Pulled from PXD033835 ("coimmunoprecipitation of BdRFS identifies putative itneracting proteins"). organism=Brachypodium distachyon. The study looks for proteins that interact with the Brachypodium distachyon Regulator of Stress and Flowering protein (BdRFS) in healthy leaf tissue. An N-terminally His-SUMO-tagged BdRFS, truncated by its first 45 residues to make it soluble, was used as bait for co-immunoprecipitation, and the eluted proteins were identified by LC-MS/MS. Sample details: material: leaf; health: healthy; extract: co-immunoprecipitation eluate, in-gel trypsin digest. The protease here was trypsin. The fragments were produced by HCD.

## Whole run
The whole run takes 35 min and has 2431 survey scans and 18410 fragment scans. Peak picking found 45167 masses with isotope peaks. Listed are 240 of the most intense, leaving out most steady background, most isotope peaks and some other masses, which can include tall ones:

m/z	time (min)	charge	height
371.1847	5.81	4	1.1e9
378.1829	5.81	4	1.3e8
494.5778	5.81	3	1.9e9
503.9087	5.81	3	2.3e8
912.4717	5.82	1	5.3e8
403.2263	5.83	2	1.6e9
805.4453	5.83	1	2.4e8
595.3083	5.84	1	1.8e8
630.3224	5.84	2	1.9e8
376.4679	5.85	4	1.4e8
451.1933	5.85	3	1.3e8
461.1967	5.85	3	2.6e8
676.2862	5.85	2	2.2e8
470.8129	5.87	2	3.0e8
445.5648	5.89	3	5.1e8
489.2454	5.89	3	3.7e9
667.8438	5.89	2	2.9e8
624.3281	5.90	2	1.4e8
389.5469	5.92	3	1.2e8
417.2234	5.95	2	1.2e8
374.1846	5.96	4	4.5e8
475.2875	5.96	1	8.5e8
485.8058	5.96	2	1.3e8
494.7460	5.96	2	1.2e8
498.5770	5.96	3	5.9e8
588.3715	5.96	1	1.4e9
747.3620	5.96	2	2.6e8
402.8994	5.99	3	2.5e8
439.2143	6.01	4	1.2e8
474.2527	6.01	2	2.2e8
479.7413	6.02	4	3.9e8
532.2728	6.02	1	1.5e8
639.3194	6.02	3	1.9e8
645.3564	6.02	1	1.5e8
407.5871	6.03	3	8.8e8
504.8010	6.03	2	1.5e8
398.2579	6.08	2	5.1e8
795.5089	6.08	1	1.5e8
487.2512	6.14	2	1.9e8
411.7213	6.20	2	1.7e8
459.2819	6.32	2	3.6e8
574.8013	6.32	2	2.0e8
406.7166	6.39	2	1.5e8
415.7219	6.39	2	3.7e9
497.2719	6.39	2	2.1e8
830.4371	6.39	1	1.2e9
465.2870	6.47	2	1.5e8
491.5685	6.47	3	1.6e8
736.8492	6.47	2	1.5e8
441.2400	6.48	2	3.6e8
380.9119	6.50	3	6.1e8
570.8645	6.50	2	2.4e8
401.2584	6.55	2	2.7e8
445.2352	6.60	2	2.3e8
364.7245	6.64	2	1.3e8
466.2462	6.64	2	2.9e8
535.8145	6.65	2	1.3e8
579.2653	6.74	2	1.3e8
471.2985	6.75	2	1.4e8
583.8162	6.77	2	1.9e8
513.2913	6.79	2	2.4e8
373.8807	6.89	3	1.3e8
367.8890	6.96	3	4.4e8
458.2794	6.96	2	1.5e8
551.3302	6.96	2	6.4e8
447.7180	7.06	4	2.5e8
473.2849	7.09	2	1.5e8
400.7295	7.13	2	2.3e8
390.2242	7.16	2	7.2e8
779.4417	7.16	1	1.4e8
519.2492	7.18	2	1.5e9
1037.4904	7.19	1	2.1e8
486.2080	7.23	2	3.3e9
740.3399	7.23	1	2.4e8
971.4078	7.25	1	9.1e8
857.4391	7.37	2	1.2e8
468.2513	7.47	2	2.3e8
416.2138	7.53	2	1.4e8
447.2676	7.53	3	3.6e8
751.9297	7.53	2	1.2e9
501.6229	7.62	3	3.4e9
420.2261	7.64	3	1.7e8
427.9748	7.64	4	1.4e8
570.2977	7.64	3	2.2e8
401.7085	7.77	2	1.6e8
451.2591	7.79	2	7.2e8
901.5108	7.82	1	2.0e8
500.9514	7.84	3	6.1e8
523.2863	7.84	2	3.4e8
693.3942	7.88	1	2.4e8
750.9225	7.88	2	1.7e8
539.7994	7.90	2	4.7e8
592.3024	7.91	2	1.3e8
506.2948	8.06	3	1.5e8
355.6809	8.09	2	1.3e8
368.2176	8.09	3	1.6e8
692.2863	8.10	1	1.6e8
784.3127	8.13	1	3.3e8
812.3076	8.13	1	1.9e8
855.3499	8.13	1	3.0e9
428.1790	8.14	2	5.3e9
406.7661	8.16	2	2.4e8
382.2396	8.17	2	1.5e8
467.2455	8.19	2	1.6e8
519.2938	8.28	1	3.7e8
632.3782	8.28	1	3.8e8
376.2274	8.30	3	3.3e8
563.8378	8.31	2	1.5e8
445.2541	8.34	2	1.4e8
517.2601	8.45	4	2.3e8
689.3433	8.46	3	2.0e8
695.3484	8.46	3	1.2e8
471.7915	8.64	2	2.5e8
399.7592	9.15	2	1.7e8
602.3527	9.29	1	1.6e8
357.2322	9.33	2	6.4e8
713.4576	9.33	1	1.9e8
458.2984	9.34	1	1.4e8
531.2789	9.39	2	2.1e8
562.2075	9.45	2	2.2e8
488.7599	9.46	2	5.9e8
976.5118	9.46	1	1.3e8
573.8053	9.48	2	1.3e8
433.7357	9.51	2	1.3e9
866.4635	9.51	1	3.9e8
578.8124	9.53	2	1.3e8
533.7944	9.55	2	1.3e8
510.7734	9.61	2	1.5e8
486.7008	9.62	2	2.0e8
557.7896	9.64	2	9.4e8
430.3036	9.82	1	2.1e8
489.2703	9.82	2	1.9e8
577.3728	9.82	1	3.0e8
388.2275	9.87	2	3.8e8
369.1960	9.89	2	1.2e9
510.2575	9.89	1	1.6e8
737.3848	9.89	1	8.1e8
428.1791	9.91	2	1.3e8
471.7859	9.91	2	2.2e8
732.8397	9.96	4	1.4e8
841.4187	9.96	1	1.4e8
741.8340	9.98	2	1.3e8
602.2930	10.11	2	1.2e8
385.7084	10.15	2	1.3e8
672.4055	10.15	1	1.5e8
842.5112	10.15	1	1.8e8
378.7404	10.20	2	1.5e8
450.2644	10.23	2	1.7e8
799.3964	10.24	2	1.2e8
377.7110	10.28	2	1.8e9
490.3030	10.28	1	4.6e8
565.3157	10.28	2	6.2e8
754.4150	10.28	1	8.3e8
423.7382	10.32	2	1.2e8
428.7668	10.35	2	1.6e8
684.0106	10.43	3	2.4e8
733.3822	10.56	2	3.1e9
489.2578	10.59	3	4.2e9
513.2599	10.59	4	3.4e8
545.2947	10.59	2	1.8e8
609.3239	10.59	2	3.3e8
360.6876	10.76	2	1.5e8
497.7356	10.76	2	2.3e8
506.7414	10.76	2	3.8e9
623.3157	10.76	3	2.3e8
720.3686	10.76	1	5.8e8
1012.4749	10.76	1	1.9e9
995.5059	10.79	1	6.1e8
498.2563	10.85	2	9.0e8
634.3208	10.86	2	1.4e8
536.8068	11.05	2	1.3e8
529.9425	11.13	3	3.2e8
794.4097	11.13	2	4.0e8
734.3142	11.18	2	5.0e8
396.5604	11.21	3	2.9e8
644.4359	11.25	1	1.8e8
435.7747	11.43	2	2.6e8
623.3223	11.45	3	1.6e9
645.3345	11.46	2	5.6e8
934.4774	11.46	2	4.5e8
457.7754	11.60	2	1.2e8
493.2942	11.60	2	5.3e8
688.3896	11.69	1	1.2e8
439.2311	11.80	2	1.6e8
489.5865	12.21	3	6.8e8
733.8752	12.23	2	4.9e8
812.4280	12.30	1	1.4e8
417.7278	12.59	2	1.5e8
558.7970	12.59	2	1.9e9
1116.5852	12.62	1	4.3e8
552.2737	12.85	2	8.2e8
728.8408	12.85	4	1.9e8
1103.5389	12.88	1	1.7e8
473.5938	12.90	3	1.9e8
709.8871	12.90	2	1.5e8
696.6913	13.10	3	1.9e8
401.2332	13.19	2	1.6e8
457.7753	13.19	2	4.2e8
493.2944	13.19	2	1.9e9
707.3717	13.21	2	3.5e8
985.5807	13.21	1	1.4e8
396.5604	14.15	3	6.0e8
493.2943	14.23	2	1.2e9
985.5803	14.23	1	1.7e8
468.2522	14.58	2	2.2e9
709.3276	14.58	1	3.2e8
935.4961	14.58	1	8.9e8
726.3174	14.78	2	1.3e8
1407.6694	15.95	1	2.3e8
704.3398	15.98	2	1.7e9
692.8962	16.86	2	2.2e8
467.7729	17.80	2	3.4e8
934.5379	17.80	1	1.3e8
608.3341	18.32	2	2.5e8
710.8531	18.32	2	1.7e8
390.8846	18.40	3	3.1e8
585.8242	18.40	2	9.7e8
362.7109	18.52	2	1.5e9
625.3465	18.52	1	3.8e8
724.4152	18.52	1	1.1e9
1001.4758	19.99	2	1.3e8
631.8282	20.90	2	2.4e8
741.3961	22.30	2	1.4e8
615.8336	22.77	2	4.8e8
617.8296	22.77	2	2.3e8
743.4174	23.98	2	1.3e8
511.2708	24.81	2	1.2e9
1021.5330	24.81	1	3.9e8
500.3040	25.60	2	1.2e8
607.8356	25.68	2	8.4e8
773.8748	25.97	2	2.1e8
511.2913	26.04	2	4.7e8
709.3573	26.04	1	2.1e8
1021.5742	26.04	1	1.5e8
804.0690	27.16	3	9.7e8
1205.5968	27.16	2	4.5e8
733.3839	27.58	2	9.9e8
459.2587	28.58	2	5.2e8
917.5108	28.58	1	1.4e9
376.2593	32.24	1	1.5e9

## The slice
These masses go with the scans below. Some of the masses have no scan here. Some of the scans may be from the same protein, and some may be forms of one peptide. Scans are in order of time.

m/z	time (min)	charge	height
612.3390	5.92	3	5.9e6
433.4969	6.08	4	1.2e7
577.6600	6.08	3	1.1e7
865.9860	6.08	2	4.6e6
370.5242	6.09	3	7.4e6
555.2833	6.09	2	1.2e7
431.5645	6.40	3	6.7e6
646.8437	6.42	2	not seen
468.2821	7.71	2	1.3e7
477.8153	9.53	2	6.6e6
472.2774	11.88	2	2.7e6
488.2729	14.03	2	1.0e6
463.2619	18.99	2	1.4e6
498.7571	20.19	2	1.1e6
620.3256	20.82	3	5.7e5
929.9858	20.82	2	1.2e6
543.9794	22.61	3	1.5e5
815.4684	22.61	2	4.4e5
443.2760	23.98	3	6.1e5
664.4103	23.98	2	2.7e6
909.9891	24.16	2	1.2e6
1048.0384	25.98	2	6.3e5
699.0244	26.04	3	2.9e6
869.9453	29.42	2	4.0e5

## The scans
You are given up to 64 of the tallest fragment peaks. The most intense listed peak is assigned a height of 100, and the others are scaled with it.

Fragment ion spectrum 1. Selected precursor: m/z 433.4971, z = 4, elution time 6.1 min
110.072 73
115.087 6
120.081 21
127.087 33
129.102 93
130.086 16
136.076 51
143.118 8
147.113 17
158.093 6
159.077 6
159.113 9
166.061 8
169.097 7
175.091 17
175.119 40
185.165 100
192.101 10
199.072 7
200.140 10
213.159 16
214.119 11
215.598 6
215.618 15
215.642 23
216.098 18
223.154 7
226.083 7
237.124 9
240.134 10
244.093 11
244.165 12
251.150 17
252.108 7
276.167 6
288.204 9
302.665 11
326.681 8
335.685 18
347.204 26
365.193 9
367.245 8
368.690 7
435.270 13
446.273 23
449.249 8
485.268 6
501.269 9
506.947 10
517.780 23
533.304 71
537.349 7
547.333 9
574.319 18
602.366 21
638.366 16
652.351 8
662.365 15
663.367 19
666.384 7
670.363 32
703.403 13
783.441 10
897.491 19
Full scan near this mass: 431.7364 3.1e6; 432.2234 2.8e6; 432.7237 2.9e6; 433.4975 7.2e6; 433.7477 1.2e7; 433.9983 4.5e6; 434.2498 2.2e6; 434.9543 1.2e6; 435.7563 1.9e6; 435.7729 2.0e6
Matched peaks: 175.119 [y1 +R]; 276.167 [y2 +T]; 347.204 [y3 +A]; 446.273 [y4 +V]; 533.304 [y5 +S]; 670.363 [y6 +H]; 335.685 [y6++]; 783.441 [y7 +L]; 897.491 [y8 +N]; 449.249 [y8++]; 517.780 [y9++ +H]; 574.319 [y10++ +L]; 638.366 [y11++ +K]; 506.947 [y13+++ +NE]; 213.159 [b2 +LV]; 158.093 [y1-NH3]; 652.351 [y6-H2O]; 326.681 [y6-H2O++]; 185.165 [a2]; 214.119 [int(VN)]; 216.098 [int(NE-CO)]; 223.154 [int(LH-CO)]; 226.083 [int(NE-H2O)]; 244.093 [int(NE)]; 251.150 [int(LH)]; 252.108 [int(HN)]; 365.193 [int(LHN)]; 485.268 [int(NEKL)]; 110.072 [imm H]
Peptide call: LVNEKLHNLHSVATR
Chance of being right: 99%
From: Ferritin (LOC100837024, I1IV67)

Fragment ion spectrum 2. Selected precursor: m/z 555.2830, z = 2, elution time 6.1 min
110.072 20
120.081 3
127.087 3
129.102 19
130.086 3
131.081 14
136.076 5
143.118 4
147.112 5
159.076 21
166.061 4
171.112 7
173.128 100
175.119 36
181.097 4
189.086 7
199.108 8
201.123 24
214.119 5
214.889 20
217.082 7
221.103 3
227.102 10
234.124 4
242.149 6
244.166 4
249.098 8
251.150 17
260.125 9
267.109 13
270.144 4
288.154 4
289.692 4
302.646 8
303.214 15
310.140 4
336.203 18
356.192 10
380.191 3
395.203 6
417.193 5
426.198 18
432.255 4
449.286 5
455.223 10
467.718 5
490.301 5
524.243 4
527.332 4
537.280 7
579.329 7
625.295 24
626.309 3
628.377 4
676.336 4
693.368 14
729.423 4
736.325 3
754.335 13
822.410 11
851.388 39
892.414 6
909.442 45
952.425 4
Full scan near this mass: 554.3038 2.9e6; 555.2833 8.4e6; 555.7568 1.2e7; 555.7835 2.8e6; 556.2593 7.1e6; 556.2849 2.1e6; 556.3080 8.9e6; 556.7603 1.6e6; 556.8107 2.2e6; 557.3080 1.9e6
Matched peaks: 175.119 [y1 +R]; 303.214 [y2 +K]; 432.255 [y3 +E]; 579.329 [y4 +F]; 693.368 [y5 +N]; 822.410 [y6 +E]; 909.442 [y7 +S]; 455.223 [y7++]; 201.123 [b2 +SL]; 288.154 [b3 +S]; 417.193 [b4 +E]; 676.336 [y5-NH3]; 892.414 [y7-NH3]; 270.144 [b3-H2O]; 173.128 [a2]; 189.086 [int(SE-CO)]; 217.082 [int(SE)]; 120.081 [imm F]
Peptide call: SLSENFEKR
Chance of being right: 99%
From: Sucrose-phosphatase (LOC100829936, I1H316)

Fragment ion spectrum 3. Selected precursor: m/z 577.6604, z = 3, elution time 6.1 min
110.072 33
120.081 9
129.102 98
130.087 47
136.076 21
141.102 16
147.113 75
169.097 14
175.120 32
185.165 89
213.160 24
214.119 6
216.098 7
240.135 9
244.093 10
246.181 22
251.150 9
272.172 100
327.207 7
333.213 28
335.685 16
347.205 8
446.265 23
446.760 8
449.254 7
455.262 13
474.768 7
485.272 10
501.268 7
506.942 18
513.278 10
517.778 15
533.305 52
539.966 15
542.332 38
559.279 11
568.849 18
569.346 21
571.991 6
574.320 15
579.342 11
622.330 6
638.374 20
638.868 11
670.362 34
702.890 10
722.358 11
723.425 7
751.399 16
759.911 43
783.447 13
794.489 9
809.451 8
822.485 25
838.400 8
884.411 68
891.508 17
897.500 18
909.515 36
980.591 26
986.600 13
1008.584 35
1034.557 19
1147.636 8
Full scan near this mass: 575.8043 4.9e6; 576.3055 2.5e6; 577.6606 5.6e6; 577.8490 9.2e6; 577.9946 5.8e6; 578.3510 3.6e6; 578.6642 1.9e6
Same neutral mass as scan 1, in a different charge state and at about the same time. The peaks in common include that scan's y6++, y7, y8, y8++, y9++, y10++, y11++ and y13+++.
Matched peaks: 175.120 [y1 +R]; 347.205 [y3 +AT]; 446.265 [y4 +V]; 533.305 [y5 +S]; 670.362 [y6 +H]; 335.685 [y6++]; 783.447 [y7 +L]; 897.500 [y8 +N]; 449.254 [y8++]; 1034.557 [y9 +H]; 517.778 [y9++]; 1147.636 [y10 +L]; 574.320 [y10++]; 638.374 [y11++ +K]; 702.890 [y12++ +E]; 759.911 [y13++ +N]; 506.942 [y13+++]; 809.451 [y14++ +V]; 539.966 [y14+++]; 213.160 [b2 +LV]; 327.207 [b3 +N]; 474.768 [b8++]; 751.399 [y13-NH3++]; 185.165 [a2]; 571.991 [prec-NH3+++]; 485.272 [int(NEKL)]; 110.072 [imm H]
Peptide call: LVNEKLHNLHSVATR
Chance of being right: 99%
From: Ferritin (LOC100837024, I1IV67)

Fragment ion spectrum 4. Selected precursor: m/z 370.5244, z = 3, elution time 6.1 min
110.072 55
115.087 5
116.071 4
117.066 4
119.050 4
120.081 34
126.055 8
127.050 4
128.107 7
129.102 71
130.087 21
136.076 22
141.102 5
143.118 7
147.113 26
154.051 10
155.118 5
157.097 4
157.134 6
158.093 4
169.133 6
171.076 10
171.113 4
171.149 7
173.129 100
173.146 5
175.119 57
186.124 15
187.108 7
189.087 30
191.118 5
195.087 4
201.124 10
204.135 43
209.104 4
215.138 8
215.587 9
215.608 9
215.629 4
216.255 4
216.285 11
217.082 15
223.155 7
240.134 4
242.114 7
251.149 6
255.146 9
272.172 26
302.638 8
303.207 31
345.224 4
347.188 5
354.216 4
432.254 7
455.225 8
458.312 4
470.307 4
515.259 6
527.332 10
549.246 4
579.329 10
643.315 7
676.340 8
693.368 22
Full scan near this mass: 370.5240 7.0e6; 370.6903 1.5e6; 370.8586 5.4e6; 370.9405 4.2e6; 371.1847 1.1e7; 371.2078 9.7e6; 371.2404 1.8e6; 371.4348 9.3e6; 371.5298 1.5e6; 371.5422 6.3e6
Same neutral mass as scan 2, at another charge and at about the same time. Recurring here: that scan's b2, y1, y3, y4, y5 and y7++.
Matched peaks: 175.119 [y1 +R]; 432.254 [y3 +EK]; 579.329 [y4 +F]; 693.368 [y5 +N]; 347.188 [y5++]; 455.225 [y7++ +SE]; 201.124 [b2 +SL]; 158.093 [y1-NH3]; 676.340 [y5-NH3]; 173.129 [a2]; 120.081 [imm F]
Peptide call: SLSENFEKR
Chance of being right: 98%
From: Sucrose-phosphatase (LOC100829936, I1H316)

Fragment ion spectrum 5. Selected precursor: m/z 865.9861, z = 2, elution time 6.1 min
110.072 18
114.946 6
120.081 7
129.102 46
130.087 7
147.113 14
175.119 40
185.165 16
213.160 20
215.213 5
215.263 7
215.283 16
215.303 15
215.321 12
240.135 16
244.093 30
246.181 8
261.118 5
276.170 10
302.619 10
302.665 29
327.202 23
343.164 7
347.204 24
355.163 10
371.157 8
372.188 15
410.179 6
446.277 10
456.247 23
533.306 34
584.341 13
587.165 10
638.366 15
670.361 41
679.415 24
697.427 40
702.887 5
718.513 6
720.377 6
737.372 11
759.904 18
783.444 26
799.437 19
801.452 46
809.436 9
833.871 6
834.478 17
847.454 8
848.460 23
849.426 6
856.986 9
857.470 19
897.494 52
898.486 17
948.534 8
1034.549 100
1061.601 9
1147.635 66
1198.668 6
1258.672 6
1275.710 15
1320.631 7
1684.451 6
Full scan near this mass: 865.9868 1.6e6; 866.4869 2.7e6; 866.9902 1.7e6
The same neutral mass as scan 1, in a different charge state and at about the same time. The peaks in common include that scan's y2, y3, y4, y5, y6, y7, y8 and y11++.
Matched peaks: 175.119 [y1 +R]; 276.170 [y2 +T]; 347.204 [y3 +A]; 446.277 [y4 +V]; 533.306 [y5 +S]; 670.361 [y6 +H]; 783.444 [y7 +L]; 897.494 [y8 +N]; 1034.549 [y9 +H]; 1147.635 [y10 +L]; 1275.710 [y11 +K]; 638.366 [y11++]; 702.887 [y12++ +E]; 759.904 [y13++ +N]; 809.436 [y14++ +V]; 213.160 [b2 +LV]; 327.202 [b3 +N]; 456.247 [b4 +E]; 584.341 [b5 +K]; 697.427 [b6 +L]; 834.478 [b7 +H]; 948.534 [b8 +N]; 1061.601 [b9 +L]; 1198.668 [b10 +H]; 679.415 [b6-H2O]; 185.165 [a2]; 856.986 [prec-H2O++]; 857.470 [prec-NH3++]; 244.093 [int(NE)]; 343.164 [int(VNE)]; 372.188 [int(NEK)]; 110.072 [imm H]
Peptide call: LVNEKLHNLHSVATR
Chance of being right: 99%
From: Ferritin (LOC100837024, I1IV67)

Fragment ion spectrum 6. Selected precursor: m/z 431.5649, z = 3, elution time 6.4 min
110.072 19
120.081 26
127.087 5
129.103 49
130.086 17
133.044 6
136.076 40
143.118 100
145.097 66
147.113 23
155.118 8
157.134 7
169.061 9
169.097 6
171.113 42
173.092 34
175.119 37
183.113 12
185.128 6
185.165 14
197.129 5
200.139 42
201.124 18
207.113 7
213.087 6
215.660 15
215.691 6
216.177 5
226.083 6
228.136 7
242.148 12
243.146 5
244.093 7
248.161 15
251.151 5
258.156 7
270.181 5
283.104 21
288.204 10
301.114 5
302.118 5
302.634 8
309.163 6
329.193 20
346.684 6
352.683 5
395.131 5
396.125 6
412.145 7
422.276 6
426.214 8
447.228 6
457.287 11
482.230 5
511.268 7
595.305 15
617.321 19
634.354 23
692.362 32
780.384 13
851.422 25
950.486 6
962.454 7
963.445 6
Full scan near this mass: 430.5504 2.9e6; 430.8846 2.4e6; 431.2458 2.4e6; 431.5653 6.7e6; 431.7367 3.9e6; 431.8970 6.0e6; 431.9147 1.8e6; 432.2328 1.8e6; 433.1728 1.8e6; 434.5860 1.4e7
Matched peaks: 175.119 [y1 +R]; 329.193 [y3 +PG]; 457.287 [y4 +K]; 617.321 [y5 +C[Carbamidomethyl]]; 309.163 [y5++]; 780.384 [y6 +Y]; 851.422 [y7 +A]; 426.214 [y7++]; 950.486 [y8 +V]; 511.268 [y9++ +A]; 173.092 [b2 +TA]; 145.097 [a2]; 242.148 [int(AVA)]; 270.181 [int(VAV)]; 133.044 [imm C(cam)]; 136.076 [imm Y]
Peptide call: TAVAVAYC[Carbamidomethyl]KPGR
Chance of being right: 99%
From: 40S ribosomal protein S16 (LOC100835886, I1INP1)

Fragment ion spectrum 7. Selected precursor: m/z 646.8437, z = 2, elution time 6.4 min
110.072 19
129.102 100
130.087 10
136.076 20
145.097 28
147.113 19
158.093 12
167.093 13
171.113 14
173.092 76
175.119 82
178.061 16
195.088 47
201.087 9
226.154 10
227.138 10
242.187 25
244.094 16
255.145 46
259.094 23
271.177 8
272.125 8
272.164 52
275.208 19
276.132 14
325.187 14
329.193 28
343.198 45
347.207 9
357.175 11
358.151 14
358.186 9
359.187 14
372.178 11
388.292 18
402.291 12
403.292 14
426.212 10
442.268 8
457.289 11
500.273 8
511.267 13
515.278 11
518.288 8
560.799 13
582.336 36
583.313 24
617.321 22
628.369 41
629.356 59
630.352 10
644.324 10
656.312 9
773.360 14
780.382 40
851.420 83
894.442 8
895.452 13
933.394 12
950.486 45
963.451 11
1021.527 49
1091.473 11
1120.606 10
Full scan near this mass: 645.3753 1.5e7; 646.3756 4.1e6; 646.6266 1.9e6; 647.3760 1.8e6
The same neutral mass as scan 6, in a different charge state and at about the same time. Shared peaks include that scan's y3, y4, y5, y6, y7, y7++, y8 and y9++.
Matched peaks: 175.119 [y1 +R]; 329.193 [y3 +PG]; 457.289 [y4 +K]; 617.321 [y5 +C[Carbamidomethyl]]; 780.382 [y6 +Y]; 851.420 [y7 +A]; 426.212 [y7++]; 950.486 [y8 +V]; 1021.527 [y9 +A]; 511.267 [y9++]; 560.799 [y10++ +V]; 173.092 [b2 +TA]; 272.164 [b3 +V]; 343.198 [b4 +A]; 442.268 [b5 +V]; 158.093 [y1-NH3]; 325.187 [b4-H2O]; 145.097 [a2]; 171.113 [int(AV)]; 226.154 [int(KP)]; 136.076 [imm Y]
Peptide call: TAVAVAYC[Carbamidomethyl]KPGR
Chance of being right: 99%
From: 40S ribosomal protein S16 (LOC100835886, I1INP1)

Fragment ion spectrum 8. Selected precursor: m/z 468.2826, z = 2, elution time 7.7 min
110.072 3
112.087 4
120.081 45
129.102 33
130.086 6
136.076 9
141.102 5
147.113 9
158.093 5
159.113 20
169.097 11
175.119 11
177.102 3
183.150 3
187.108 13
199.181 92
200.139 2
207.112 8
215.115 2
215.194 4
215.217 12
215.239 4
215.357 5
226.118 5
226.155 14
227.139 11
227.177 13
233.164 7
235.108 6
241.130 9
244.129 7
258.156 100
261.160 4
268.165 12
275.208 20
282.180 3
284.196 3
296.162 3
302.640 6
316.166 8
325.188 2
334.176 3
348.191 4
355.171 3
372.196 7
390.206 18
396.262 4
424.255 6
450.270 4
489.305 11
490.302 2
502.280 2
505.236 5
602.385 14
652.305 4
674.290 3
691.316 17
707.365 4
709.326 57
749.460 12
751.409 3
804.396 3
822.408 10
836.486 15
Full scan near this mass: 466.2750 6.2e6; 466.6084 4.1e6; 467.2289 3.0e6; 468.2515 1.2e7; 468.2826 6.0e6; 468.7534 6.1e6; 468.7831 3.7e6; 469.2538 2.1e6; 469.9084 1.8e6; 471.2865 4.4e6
Matched peaks: 147.113 [y1 +K]; 275.208 [y2 +K]; 489.305 [y4 +VD]; 602.385 [y5 +L]; 749.460 [y6 +F]; 836.486 [y7 +S]; 187.108 [b2 +VS]; 334.176 [b3 +F]; 129.102 [y1-H2O]; 130.086 [y1-NH3]; 169.097 [b2-H2O]; 316.166 [b3-H2O]; 159.113 [a2]; 348.191 [int(SFL)]; 120.081 [imm F]
Peptide call: VSFLVDKK
Chance of being right: 99%
From: Sucrose-phosphatase (LOC100829936, I1H316)
Looks chimeric with: IIGFDNTR/2 at m/z 468.25, with 175.119 [y1]; 227.177 [b2]; 284.196 [b3]; 390.206 [y3]; 505.236 [y4]; 652.305 [y5]; 709.326 [y6]; 822.408 [y7]

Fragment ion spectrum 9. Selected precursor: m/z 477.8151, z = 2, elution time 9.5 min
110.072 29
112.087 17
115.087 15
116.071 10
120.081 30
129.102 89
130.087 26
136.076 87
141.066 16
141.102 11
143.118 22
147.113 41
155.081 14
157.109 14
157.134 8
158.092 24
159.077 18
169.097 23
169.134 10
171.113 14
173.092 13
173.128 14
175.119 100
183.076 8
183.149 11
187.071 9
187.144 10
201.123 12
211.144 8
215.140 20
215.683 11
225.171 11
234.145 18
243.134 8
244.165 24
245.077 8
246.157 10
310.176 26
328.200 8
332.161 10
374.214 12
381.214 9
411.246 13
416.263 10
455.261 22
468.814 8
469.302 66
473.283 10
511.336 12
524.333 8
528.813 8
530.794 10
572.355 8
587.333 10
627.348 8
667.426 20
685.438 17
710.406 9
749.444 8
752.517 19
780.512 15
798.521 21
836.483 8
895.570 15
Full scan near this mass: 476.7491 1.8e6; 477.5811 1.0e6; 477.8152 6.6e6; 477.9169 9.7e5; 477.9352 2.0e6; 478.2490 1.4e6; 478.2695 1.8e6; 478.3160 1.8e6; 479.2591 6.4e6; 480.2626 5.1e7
Matched peaks: 175.119 [y1 +R]; 572.355 [y5]; 685.438 [y6 +L]; 798.521 [y7 +L]; 511.336 [b4]; 667.426 [b6 +VG]; 780.512 [b7 +L]; 157.109 [y1-H2O]; 158.092 [y1-NH3]; 328.200 [y3-NH3]; 752.517 [a7]; 468.814 [prec-H2O++]; 469.302 [prec-NH3++]; 112.087 [imm R-NH3]
Peptide call: RLLQVGLR
Chance of being right: 99%
From: Arginase 1, mitochondrial (LOC100821269, I1IVW5)

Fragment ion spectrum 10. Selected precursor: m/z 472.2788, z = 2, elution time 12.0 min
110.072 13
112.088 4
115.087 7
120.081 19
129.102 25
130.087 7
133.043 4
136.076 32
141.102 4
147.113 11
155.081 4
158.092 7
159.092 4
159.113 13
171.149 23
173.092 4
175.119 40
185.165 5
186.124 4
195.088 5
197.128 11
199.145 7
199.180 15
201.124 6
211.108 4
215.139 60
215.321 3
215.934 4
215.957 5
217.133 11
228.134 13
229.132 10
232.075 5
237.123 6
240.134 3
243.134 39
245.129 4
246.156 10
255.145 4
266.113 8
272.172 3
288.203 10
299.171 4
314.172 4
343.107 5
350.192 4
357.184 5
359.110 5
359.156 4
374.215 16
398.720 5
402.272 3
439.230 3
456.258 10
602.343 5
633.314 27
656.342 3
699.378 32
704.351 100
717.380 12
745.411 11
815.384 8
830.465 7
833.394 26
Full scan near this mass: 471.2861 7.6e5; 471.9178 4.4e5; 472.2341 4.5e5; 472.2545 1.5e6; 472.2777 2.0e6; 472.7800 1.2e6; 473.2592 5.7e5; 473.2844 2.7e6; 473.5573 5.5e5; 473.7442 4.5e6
Matched peaks: 147.113 [y1 +K]; 602.343 [y5]; 717.380 [y6 +D]; 830.465 [y7 +I]; 129.102 [y1-H2O]; 130.087 [y1-NH3]; 699.378 [y6-H2O]; 350.192 [y6-H2O++]; 199.180 [a2]
Peptide call: IIDDQLVK
Chance of being right: 90%
From: Methylenetetrahydrofolate reductase (LOC100846793, I1GLP9)

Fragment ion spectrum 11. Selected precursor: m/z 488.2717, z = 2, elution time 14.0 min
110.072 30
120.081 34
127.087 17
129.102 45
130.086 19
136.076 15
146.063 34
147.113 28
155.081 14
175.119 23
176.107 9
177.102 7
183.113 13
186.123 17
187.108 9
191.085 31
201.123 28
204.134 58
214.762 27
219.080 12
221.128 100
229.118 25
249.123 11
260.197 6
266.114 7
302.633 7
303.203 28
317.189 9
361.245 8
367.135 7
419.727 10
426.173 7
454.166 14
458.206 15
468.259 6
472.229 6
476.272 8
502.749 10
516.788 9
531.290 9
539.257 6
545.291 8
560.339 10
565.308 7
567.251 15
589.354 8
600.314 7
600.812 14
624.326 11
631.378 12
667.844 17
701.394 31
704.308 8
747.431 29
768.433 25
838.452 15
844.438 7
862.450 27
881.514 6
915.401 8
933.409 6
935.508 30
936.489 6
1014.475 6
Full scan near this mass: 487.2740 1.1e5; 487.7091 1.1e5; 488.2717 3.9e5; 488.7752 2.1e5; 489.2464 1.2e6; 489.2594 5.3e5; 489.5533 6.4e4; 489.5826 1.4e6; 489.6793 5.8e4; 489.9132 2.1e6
Matched peaks: 147.113 [y1 +K]; 260.197 [y2 +I]; 361.245 [y3 +T]; 476.272 [y4 +D]; 589.354 [y5 +L]; 747.431 [y7 +SA]; 862.450 [y8 +D]; 229.118 [b2 +ID]; 129.102 [y1-H2O]; 130.086 [y1-NH3]; 844.438 [y8-H2O]; 201.123 [a2]
Peptide call: IDSALDTIK
Chance of being right: 99%
From: Methylenetetrahydrofolate reductase (LOC100846793, I1GLP9)
Looks chimeric with: MSGGDHIHAGTVVGK/3 at m/z 489.25, with 204.134 [y2]; 219.080 [b2]; 303.203 [y3]; 560.339 [y6]; 631.378 [y7]; 768.433 [y8]

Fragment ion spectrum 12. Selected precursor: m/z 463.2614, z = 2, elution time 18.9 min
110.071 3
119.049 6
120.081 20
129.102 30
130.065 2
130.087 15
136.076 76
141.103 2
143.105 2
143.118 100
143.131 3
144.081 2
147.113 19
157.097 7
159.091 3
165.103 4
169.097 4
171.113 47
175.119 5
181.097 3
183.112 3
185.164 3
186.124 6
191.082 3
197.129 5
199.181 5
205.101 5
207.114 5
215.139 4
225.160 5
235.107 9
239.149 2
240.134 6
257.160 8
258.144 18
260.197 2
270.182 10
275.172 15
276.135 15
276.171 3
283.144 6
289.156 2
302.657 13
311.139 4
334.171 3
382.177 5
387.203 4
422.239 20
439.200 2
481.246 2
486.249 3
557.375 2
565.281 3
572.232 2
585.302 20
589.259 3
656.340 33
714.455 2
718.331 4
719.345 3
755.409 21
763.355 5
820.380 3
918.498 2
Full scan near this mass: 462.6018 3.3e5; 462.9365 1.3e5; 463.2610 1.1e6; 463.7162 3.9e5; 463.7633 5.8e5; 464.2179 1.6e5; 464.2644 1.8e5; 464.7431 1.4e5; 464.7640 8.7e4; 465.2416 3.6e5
Matched peaks: 147.113 [y1 +K]; 275.172 [y2 +Q]; 422.239 [y3 +F]; 585.302 [y4 +Y]; 656.340 [y5 +A]; 755.409 [y6 +V]; 171.113 [b2 +GL]; 270.182 [b3 +V]; 129.102 [y1-H2O]; 130.087 [y1-NH3]; 257.160 [y2-H2O]; 258.144 [y2-NH3]; 143.118 [a2]; 207.114 [int(AY-CO)]; 235.107 [int(AY)]; 276.135 [int(FQ)]; 283.144 [int(YF-CO)]; 311.139 [int(YF)]; 382.177 [int(AYF)]; 439.200 [int(YFQ)]; 481.246 [int(VAYF)]; 120.081 [imm F]; 136.076 [imm Y]
Peptide call: GLVAYFQK
Chance of being right: 99%
From: 40S ribosomal protein S16 (LOC100835886, I1INP1)

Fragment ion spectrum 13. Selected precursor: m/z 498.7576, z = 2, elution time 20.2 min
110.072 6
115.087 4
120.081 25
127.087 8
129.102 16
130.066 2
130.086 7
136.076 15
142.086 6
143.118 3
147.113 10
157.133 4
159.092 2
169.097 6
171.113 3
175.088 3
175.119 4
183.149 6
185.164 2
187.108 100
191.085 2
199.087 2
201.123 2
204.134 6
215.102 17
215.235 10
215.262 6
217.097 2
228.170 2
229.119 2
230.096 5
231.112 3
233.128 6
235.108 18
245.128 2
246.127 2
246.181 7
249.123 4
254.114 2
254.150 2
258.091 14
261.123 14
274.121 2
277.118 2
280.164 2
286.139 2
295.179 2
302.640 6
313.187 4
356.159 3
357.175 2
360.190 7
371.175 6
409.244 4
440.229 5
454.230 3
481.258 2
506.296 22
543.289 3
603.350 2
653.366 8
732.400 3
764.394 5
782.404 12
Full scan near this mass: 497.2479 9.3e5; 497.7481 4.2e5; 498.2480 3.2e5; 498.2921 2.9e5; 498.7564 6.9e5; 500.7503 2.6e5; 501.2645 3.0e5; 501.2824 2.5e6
Matched peaks: 147.113 [y1 +K]; 246.181 [y2 +V]; 409.244 [y3 +Y]; 506.296 [y4 +P]; 653.366 [y5 +F]; 782.404 [y6 +E]; 215.102 [b2 +DV]; 129.102 [y1-H2O]; 130.086 [y1-NH3]; 228.170 [y2-H2O]; 764.394 [y6-H2O]; 187.108 [a2]; 201.123 [int(VE-CO)]; 229.119 [int(VE)]; 233.128 [int(PY-CO)]; 245.128 [int(FP)]; 249.123 [int(EF-CO)]; 261.123 [int(PY)]; 277.118 [int(EF)]; 360.190 [int(PYV)]; 120.081 [imm F]; 136.076 [imm Y]
Peptide call: DVEFPYVK
Chance of being right: 99%
From: Sucrose-phosphatase (LOC100829936, I1H316)

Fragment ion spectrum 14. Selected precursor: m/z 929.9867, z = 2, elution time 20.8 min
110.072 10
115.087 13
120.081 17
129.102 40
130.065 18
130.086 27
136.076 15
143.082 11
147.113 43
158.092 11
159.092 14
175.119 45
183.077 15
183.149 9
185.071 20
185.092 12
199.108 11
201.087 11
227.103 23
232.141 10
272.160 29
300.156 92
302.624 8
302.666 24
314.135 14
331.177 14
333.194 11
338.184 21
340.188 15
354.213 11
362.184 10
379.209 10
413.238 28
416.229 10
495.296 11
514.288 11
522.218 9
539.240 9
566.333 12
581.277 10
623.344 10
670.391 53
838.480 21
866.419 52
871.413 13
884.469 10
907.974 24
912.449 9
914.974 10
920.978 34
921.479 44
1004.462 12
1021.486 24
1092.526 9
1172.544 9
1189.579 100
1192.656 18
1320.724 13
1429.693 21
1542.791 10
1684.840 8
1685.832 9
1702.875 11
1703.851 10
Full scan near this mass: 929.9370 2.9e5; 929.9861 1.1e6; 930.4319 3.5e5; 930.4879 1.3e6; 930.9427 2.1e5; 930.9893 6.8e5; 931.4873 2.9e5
Matched peaks: 175.119 [y1 +R]; 232.141 [y2 +G]; 379.209 [y3 +F]; 539.240 [y4 +C[Carbamidomethyl]]; 1021.486 [y9]; 1092.526 [y10 +A]; 1189.579 [y11 +P]; 201.087 [b2 +[Acetyl]-SA]; 300.156 [b3 +V]; 413.238 [b4 +L]; 514.288 [b5 +T]; 670.391 [b6 +R]; 838.480 [b8 +PA]; 1320.724 [b13]; 1684.840 [b16 +C[Carbamidomethyl]FG]; 158.092 [y1-NH3]; 362.184 [y3-NH3]; 522.218 [y4-NH3]; 1004.462 [y9-NH3]; 1172.544 [y11-NH3]; 1429.693 [y13-NH3]; 1542.791 [y14-NH3]; 183.077 [b2-H2O]; 272.160 [a3]; 920.978 [prec-H2O++]; 921.479 [prec-NH3++]; 120.081 [imm F]; 1685.832 [b16 isotope]
Peptide call: [Acetyl]-SAVLTRPAPGTVQC[Carbamidomethyl]FGR
Chance of being right: 99%
From: 40S ribosomal protein S16 (LOC100835886, I1INP1)

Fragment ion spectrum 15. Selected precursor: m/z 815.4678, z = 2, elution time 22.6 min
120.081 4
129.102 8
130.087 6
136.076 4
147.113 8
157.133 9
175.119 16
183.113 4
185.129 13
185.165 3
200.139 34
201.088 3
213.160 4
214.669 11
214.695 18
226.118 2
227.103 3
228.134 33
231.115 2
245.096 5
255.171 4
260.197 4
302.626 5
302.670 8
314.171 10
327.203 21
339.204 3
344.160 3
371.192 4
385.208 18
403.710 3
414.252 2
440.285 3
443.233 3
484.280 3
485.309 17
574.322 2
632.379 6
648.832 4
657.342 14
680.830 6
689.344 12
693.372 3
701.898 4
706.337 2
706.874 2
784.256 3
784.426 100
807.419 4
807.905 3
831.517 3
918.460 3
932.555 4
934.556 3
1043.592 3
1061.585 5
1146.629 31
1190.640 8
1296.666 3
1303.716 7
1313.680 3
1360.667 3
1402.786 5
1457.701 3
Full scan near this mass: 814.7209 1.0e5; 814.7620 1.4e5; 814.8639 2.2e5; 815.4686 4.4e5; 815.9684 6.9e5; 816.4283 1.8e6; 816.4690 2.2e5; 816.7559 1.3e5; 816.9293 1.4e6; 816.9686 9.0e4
Matched peaks: 147.113 [y1 +K]; 260.197 [y2 +L]; 485.309 [y4 +PQ]; 632.379 [y5 +F]; 831.517 [y7 +AK]; 932.555 [y8 +T]; 1061.585 [y9 +E]; 1190.640 [y10 +E]; 1303.716 [y11 +L]; 1402.786 [y12 +V]; 701.898 [y12++]; 228.134 [b2 +NI]; 327.203 [b3 +V]; 440.285 [b4 +L]; 129.102 [y1-H2O]; 130.087 [y1-NH3]; 1043.592 [y9-H2O]; 200.139 [a2]; 339.204 [int(PQL)]; 120.081 [imm F]
Peptide call: NIVLEETAKFPQLK
Chance of being right: 99%
From: Sucrose-phosphatase (LOC100829936, I1H316)

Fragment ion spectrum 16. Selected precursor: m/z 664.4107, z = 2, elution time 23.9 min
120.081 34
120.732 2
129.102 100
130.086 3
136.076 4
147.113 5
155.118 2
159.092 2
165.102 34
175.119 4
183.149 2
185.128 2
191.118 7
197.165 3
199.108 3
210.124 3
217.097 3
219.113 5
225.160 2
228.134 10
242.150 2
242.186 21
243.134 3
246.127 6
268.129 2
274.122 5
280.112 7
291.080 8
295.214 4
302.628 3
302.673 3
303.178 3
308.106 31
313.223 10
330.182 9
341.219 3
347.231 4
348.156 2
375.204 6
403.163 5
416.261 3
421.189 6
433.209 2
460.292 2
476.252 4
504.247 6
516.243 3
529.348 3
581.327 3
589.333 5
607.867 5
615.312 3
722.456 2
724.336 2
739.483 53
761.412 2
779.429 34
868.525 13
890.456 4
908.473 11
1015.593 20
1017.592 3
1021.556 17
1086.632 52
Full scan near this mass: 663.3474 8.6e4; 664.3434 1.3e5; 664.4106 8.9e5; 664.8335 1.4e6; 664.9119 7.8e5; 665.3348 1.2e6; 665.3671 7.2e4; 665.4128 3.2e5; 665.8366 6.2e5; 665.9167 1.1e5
Matched peaks: 175.119 [y1 +R]; 303.178 [y3 +AG]; 416.261 [y4 +L]; 529.348 [y5 +L]; 739.483 [y7 +PI]; 868.525 [y8 +E]; 1015.593 [y9 +F]; 1086.632 [y10 +A]; 607.867 [y11++ +K]; 242.186 [b2 +LK]; 313.223 [b3 +A]; 460.292 [b4 +F]; 589.333 [b5 +E]; 722.456 [y7-NH3]; 225.160 [b2-NH3]; 295.214 [b3-H2O]; 242.150 [int(LAG)]; 348.156 [int(AFE)]; 476.252 [int(KAFE)]; 120.081 [imm F]
Peptide call: LKAFEPILLAGR
Chance of being right: 99%
From: 40S ribosomal protein S16 (LOC100835886, I1INP1)
Looks chimeric with: FC[Carbamidomethyl]LEPTSFTVK/2 at m/z 664.83, with 147.113 [y1]; 308.106 [b2]; 347.231 [y3]; 421.189 [b3]; 581.327 [y5]; 779.429 [y7]; 908.473 [y8]; 1021.556 [y9]

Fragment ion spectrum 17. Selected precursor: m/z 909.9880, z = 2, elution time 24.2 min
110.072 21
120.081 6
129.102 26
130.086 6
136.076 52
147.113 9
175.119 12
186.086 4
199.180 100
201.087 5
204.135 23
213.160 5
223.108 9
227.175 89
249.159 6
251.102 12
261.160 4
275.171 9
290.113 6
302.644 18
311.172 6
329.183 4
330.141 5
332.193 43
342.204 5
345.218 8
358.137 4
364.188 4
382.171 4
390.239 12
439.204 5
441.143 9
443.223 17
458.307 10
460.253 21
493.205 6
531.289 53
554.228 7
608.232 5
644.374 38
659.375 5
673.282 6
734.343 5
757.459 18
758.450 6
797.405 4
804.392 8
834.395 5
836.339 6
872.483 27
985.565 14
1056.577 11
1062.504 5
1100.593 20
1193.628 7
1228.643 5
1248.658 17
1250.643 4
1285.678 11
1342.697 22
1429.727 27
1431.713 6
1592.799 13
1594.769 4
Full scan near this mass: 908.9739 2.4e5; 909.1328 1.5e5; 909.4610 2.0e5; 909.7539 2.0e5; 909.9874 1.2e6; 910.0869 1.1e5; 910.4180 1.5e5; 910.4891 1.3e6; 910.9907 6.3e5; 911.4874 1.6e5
Matched peaks: 147.113 [y1 +K]; 204.135 [y2 +G]; 275.171 [y3 +A]; 332.193 [y4 +G]; 460.253 [y5 +Q]; 531.289 [y6 +A]; 644.374 [y7 +L]; 757.459 [y8 +I]; 872.483 [y9 +D]; 985.565 [y10 +L]; 1100.593 [y11 +D]; 1228.643 [y12 +Q]; 1285.678 [y13 +G]; 1342.697 [y14 +G]; 1429.727 [y15 +S]; 1592.799 [y16 +Y]; 227.175 [b2 +II]; 390.239 [b3 +Y]; 834.395 [b8]; 1062.504 [b10 +LD]; 129.102 [y1-H2O]; 130.086 [y1-NH3]; 443.223 [y5-NH3]; 199.180 [a2]; 186.086 [int(GQ)]; 223.108 [int(YS-CO)]; 251.102 [int(YS)]; 330.141 [int(SGGQ)]; 342.204 [int(LDI)]; 358.137 [int(GGQD)]; 364.188 [int(IYS)]; 136.076 [imm Y]
Peptide call: IIYSGGQDLDILAQGAGK
Chance of being right: 99%
From: Sucrose-phosphatase (LOC100829936, I1H316)

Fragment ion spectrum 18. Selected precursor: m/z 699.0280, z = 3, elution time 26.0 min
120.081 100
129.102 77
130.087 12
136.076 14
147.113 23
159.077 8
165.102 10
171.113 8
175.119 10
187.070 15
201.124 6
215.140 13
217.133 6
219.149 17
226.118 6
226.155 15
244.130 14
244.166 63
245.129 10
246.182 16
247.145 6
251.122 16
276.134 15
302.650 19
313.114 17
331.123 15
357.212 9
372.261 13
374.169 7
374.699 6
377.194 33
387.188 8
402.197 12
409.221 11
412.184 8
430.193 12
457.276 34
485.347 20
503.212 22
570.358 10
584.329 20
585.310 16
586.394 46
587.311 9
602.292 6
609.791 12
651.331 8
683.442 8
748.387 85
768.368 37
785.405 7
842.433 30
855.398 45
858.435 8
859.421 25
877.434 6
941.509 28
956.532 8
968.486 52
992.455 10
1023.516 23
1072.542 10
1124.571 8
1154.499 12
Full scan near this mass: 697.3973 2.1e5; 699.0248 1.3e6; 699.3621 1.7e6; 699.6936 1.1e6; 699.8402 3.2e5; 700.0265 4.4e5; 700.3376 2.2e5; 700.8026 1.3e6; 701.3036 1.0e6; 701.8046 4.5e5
Matched peaks: 147.113 [y1 +K]; 246.182 [y2 +V]; 651.331 [y5 +FEE]; 748.387 [y6 +P]; 374.699 [y6++]; 1023.516 [y8 +FQ]; 585.310 [b6]; 785.405 [b8 +LS]; 842.433 [b9 +G]; 941.509 [b10 +V]; 1072.542 [b11 +M]; 129.102 [y1-H2O]; 130.087 [y1-NH3]; 357.212 [y3-H2O]; 858.435 [y7-H2O]; 859.421 [y7-NH3]; 226.118 [int(SGV-H2O)]; 244.130 [int(SGV)]; 374.169 [int(PFE)]; 503.212 [int(PFEE)]; 120.081 [imm F]
Peptide call: GGNKEVLSGVMFQPFEEVK
Chance of being right: 99%
From: Ferritin (LOC100837024, I1IV67)

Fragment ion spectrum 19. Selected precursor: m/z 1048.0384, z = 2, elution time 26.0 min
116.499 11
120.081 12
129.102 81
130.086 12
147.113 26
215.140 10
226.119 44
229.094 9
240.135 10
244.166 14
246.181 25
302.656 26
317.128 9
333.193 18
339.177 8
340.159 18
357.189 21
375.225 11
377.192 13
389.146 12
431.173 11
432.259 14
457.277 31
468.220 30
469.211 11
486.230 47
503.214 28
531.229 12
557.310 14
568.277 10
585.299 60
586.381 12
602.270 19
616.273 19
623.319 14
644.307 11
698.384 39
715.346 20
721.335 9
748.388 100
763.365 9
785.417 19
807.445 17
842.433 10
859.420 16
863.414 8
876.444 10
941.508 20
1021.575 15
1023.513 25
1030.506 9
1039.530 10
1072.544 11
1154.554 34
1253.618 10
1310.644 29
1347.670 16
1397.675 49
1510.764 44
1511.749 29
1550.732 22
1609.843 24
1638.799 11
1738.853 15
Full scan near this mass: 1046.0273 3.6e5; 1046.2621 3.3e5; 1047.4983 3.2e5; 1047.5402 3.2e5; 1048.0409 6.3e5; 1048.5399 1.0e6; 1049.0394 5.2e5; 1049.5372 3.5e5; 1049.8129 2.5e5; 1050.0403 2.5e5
The same neutral mass as scan 18, in a different charge state and at about the same time. Recurring here: that scan's b8, b9, b10, b11, y1, y2, y6 and y8.
Matched peaks: 147.113 [y1 +K]; 246.181 [y2 +V]; 375.225 [y3 +E]; 748.388 [y6 +PFE]; 876.444 [y7 +Q]; 1023.513 [y8 +F]; 1154.554 [y9 +M]; 1253.618 [y10 +V]; 1310.644 [y11 +G]; 1397.675 [y12 +S]; 1510.764 [y13 +L]; 1609.843 [y14 +V]; 1738.853 [y15 +E]; 229.094 [b3 +GGN]; 357.189 [b4 +K]; 486.230 [b5 +E]; 585.299 [b6 +V]; 698.384 [b7 +L]; 785.417 [b8 +S]; 842.433 [b9 +G]; 941.508 [b10 +V]; 1072.544 [b11 +M]; 1347.670 [b13 +FQ]; 129.102 [y1-H2O]; 130.086 [y1-NH3]; 859.420 [y7-NH3]; 339.177 [b4-H2O]; 340.159 [b4-NH3]; 468.220 [b5-H2O]; 568.277 [b6-NH3]; 226.119 [int(QP)]; 503.214 [int(PFEE)]; 120.081 [imm F]
Peptide call: GGNKEVLSGVMFQPFEEVK
Chance of being right: 99%
From: Ferritin (LOC100837024, I1IV67)

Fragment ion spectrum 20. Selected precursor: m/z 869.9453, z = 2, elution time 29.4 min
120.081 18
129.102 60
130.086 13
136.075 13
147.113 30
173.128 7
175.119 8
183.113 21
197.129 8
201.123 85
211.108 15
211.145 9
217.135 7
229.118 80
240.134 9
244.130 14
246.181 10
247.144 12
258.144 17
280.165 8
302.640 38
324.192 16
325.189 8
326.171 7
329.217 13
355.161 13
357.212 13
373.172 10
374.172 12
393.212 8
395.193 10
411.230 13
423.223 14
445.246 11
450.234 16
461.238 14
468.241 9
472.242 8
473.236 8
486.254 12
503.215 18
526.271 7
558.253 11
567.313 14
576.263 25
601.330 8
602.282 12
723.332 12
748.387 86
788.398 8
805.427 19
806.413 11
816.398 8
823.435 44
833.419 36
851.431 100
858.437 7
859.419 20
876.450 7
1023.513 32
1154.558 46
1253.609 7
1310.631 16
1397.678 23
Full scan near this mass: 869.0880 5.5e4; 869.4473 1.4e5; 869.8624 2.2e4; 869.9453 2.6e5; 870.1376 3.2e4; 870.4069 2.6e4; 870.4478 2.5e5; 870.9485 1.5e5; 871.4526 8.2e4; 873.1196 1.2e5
Relative to scan 18, the neutral mass is about 356.19 Da lighter. Shared peaks include that scan's y1, y2, y6 and y8. Moved by the same mass: scan 18's b6 to 229.118 (b2 here), b9 to 486.254 (b5 here).
Matched peaks: 147.113 [y1 +K]; 246.181 [y2 +V]; 748.387 [y6]; 876.450 [y7 +Q]; 1023.513 [y8 +F]; 1154.558 [y9 +M]; 1253.609 [y10 +V]; 1310.631 [y11 +G]; 1397.678 [y12 +S]; 805.427 [y14++ +VL]; 229.118 [b2 +EV]; 486.254 [b5 +LSG]; 129.102 [y1-H2O]; 130.086 [y1-NH3]; 357.212 [y3-H2O]; 858.437 [y7-H2O]; 859.419 [y7-NH3]; 211.108 [b2-H2O]; 324.192 [b3-H2O]; 411.230 [b4-H2O]; 468.241 [b5-H2O]; 567.313 [b6-H2O]; 201.123 [a2]; 240.134 [int(LSG-H2O)]; 244.130 [int(SGV)]; 258.144 [int(LSG)]; 374.172 [int(PFE)]; 503.215 [int(PFEE)]; 602.282 [int(PFEEV)]; 120.081 [imm F]
Peptide call: EVLSGVMFQPFEEVK
Chance of being right: 99%
From: Ferritin (LOC100837024, I1IV67)

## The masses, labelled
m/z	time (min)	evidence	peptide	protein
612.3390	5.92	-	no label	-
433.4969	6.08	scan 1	LVNEKLHNLHSVATR	Ferritin (I1IV67)
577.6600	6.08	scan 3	LVNEKLHNLHSVATR	Ferritin (I1IV67)
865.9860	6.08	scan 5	LVNEKLHNLHSVATR	Ferritin (I1IV67)
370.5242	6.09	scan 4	SLSENFEKR	Sucrose-phosphatase (I1H316)
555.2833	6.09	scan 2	SLSENFEKR	Sucrose-phosphatase (I1H316)
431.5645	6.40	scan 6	TAVAVAYC[Carbamidomethyl]KPGR	40S ribosomal protein S16 (I1INP1)
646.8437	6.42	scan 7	TAVAVAYC[Carbamidomethyl]KPGR	40S ribosomal protein S16 (I1INP1)
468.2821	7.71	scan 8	VSFLVDKK	Sucrose-phosphatase (I1H316)
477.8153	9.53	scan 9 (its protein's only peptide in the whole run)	RLLQVGLR	Arginase 1, mitochondrial (I1IVW5) (rests on one peptide)
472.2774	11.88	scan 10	IIDDQLVK	Methylenetetrahydrofolate reductase (I1GLP9)
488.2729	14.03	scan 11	IDSALDTIK	Methylenetetrahydrofolate reductase (I1GLP9)
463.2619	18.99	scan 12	GLVAYFQK	40S ribosomal protein S16 (I1INP1)
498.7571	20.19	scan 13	DVEFPYVK	Sucrose-phosphatase (I1H316)
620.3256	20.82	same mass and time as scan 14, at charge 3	[Acetyl]-SAVLTRPAPGTVQC[Carbamidomethyl]FGR	40S ribosomal protein S16 (I1INP1)
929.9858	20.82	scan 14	[Acetyl]-SAVLTRPAPGTVQC[Carbamidomethyl]FGR	40S ribosomal protein S16 (I1INP1)
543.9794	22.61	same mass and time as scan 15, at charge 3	NIVLEETAKFPQLK	Sucrose-phosphatase (I1H316)
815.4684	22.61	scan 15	NIVLEETAKFPQLK	Sucrose-phosphatase (I1H316)
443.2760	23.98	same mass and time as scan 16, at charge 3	LKAFEPILLAGR	40S ribosomal protein S16 (I1INP1)
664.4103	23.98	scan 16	LKAFEPILLAGR	40S ribosomal protein S16 (I1INP1)
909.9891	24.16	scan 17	IIYSGGQDLDILAQGAGK	Sucrose-phosphatase (I1H316)
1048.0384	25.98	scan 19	GGNKEVLSGVMFQPFEEVK	Ferritin (I1IV67)
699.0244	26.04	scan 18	GGNKEVLSGVMFQPFEEVK	Ferritin (I1IV67)
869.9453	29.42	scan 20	EVLSGVMFQPFEEVK	Ferritin (I1IV67)

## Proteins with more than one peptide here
- Scans 1, 3, 5, 18, 19 and 20: 3 peptides of Ferritin (LOC100837024, I1IV67). These scans cover residues 43-61 and 182-196 of its 249 residues.
- Scans 2, 4, 8, 13, 15 and 17: 5 peptides of Sucrose-phosphatase (LOC100829936, I1H316). These scans cover residues 105-118, 130-137, 145-153, 159-176 and 269-276 of its 422 residues.
- Scans 6, 7, 12, 14 and 16: 4 peptides of 40S ribosomal protein S16 (LOC100835886, I1INP1). These scans cover residues 2-18, 21-32, 52-63 and 94-101 of its 149 residues.
- Scans 10 and 11: 2 peptides of Methylenetetrahydrofolate reductase (LOC100846793, I1GLP9). These scans cover residues 92-100 and 423-430 of its 594 residues.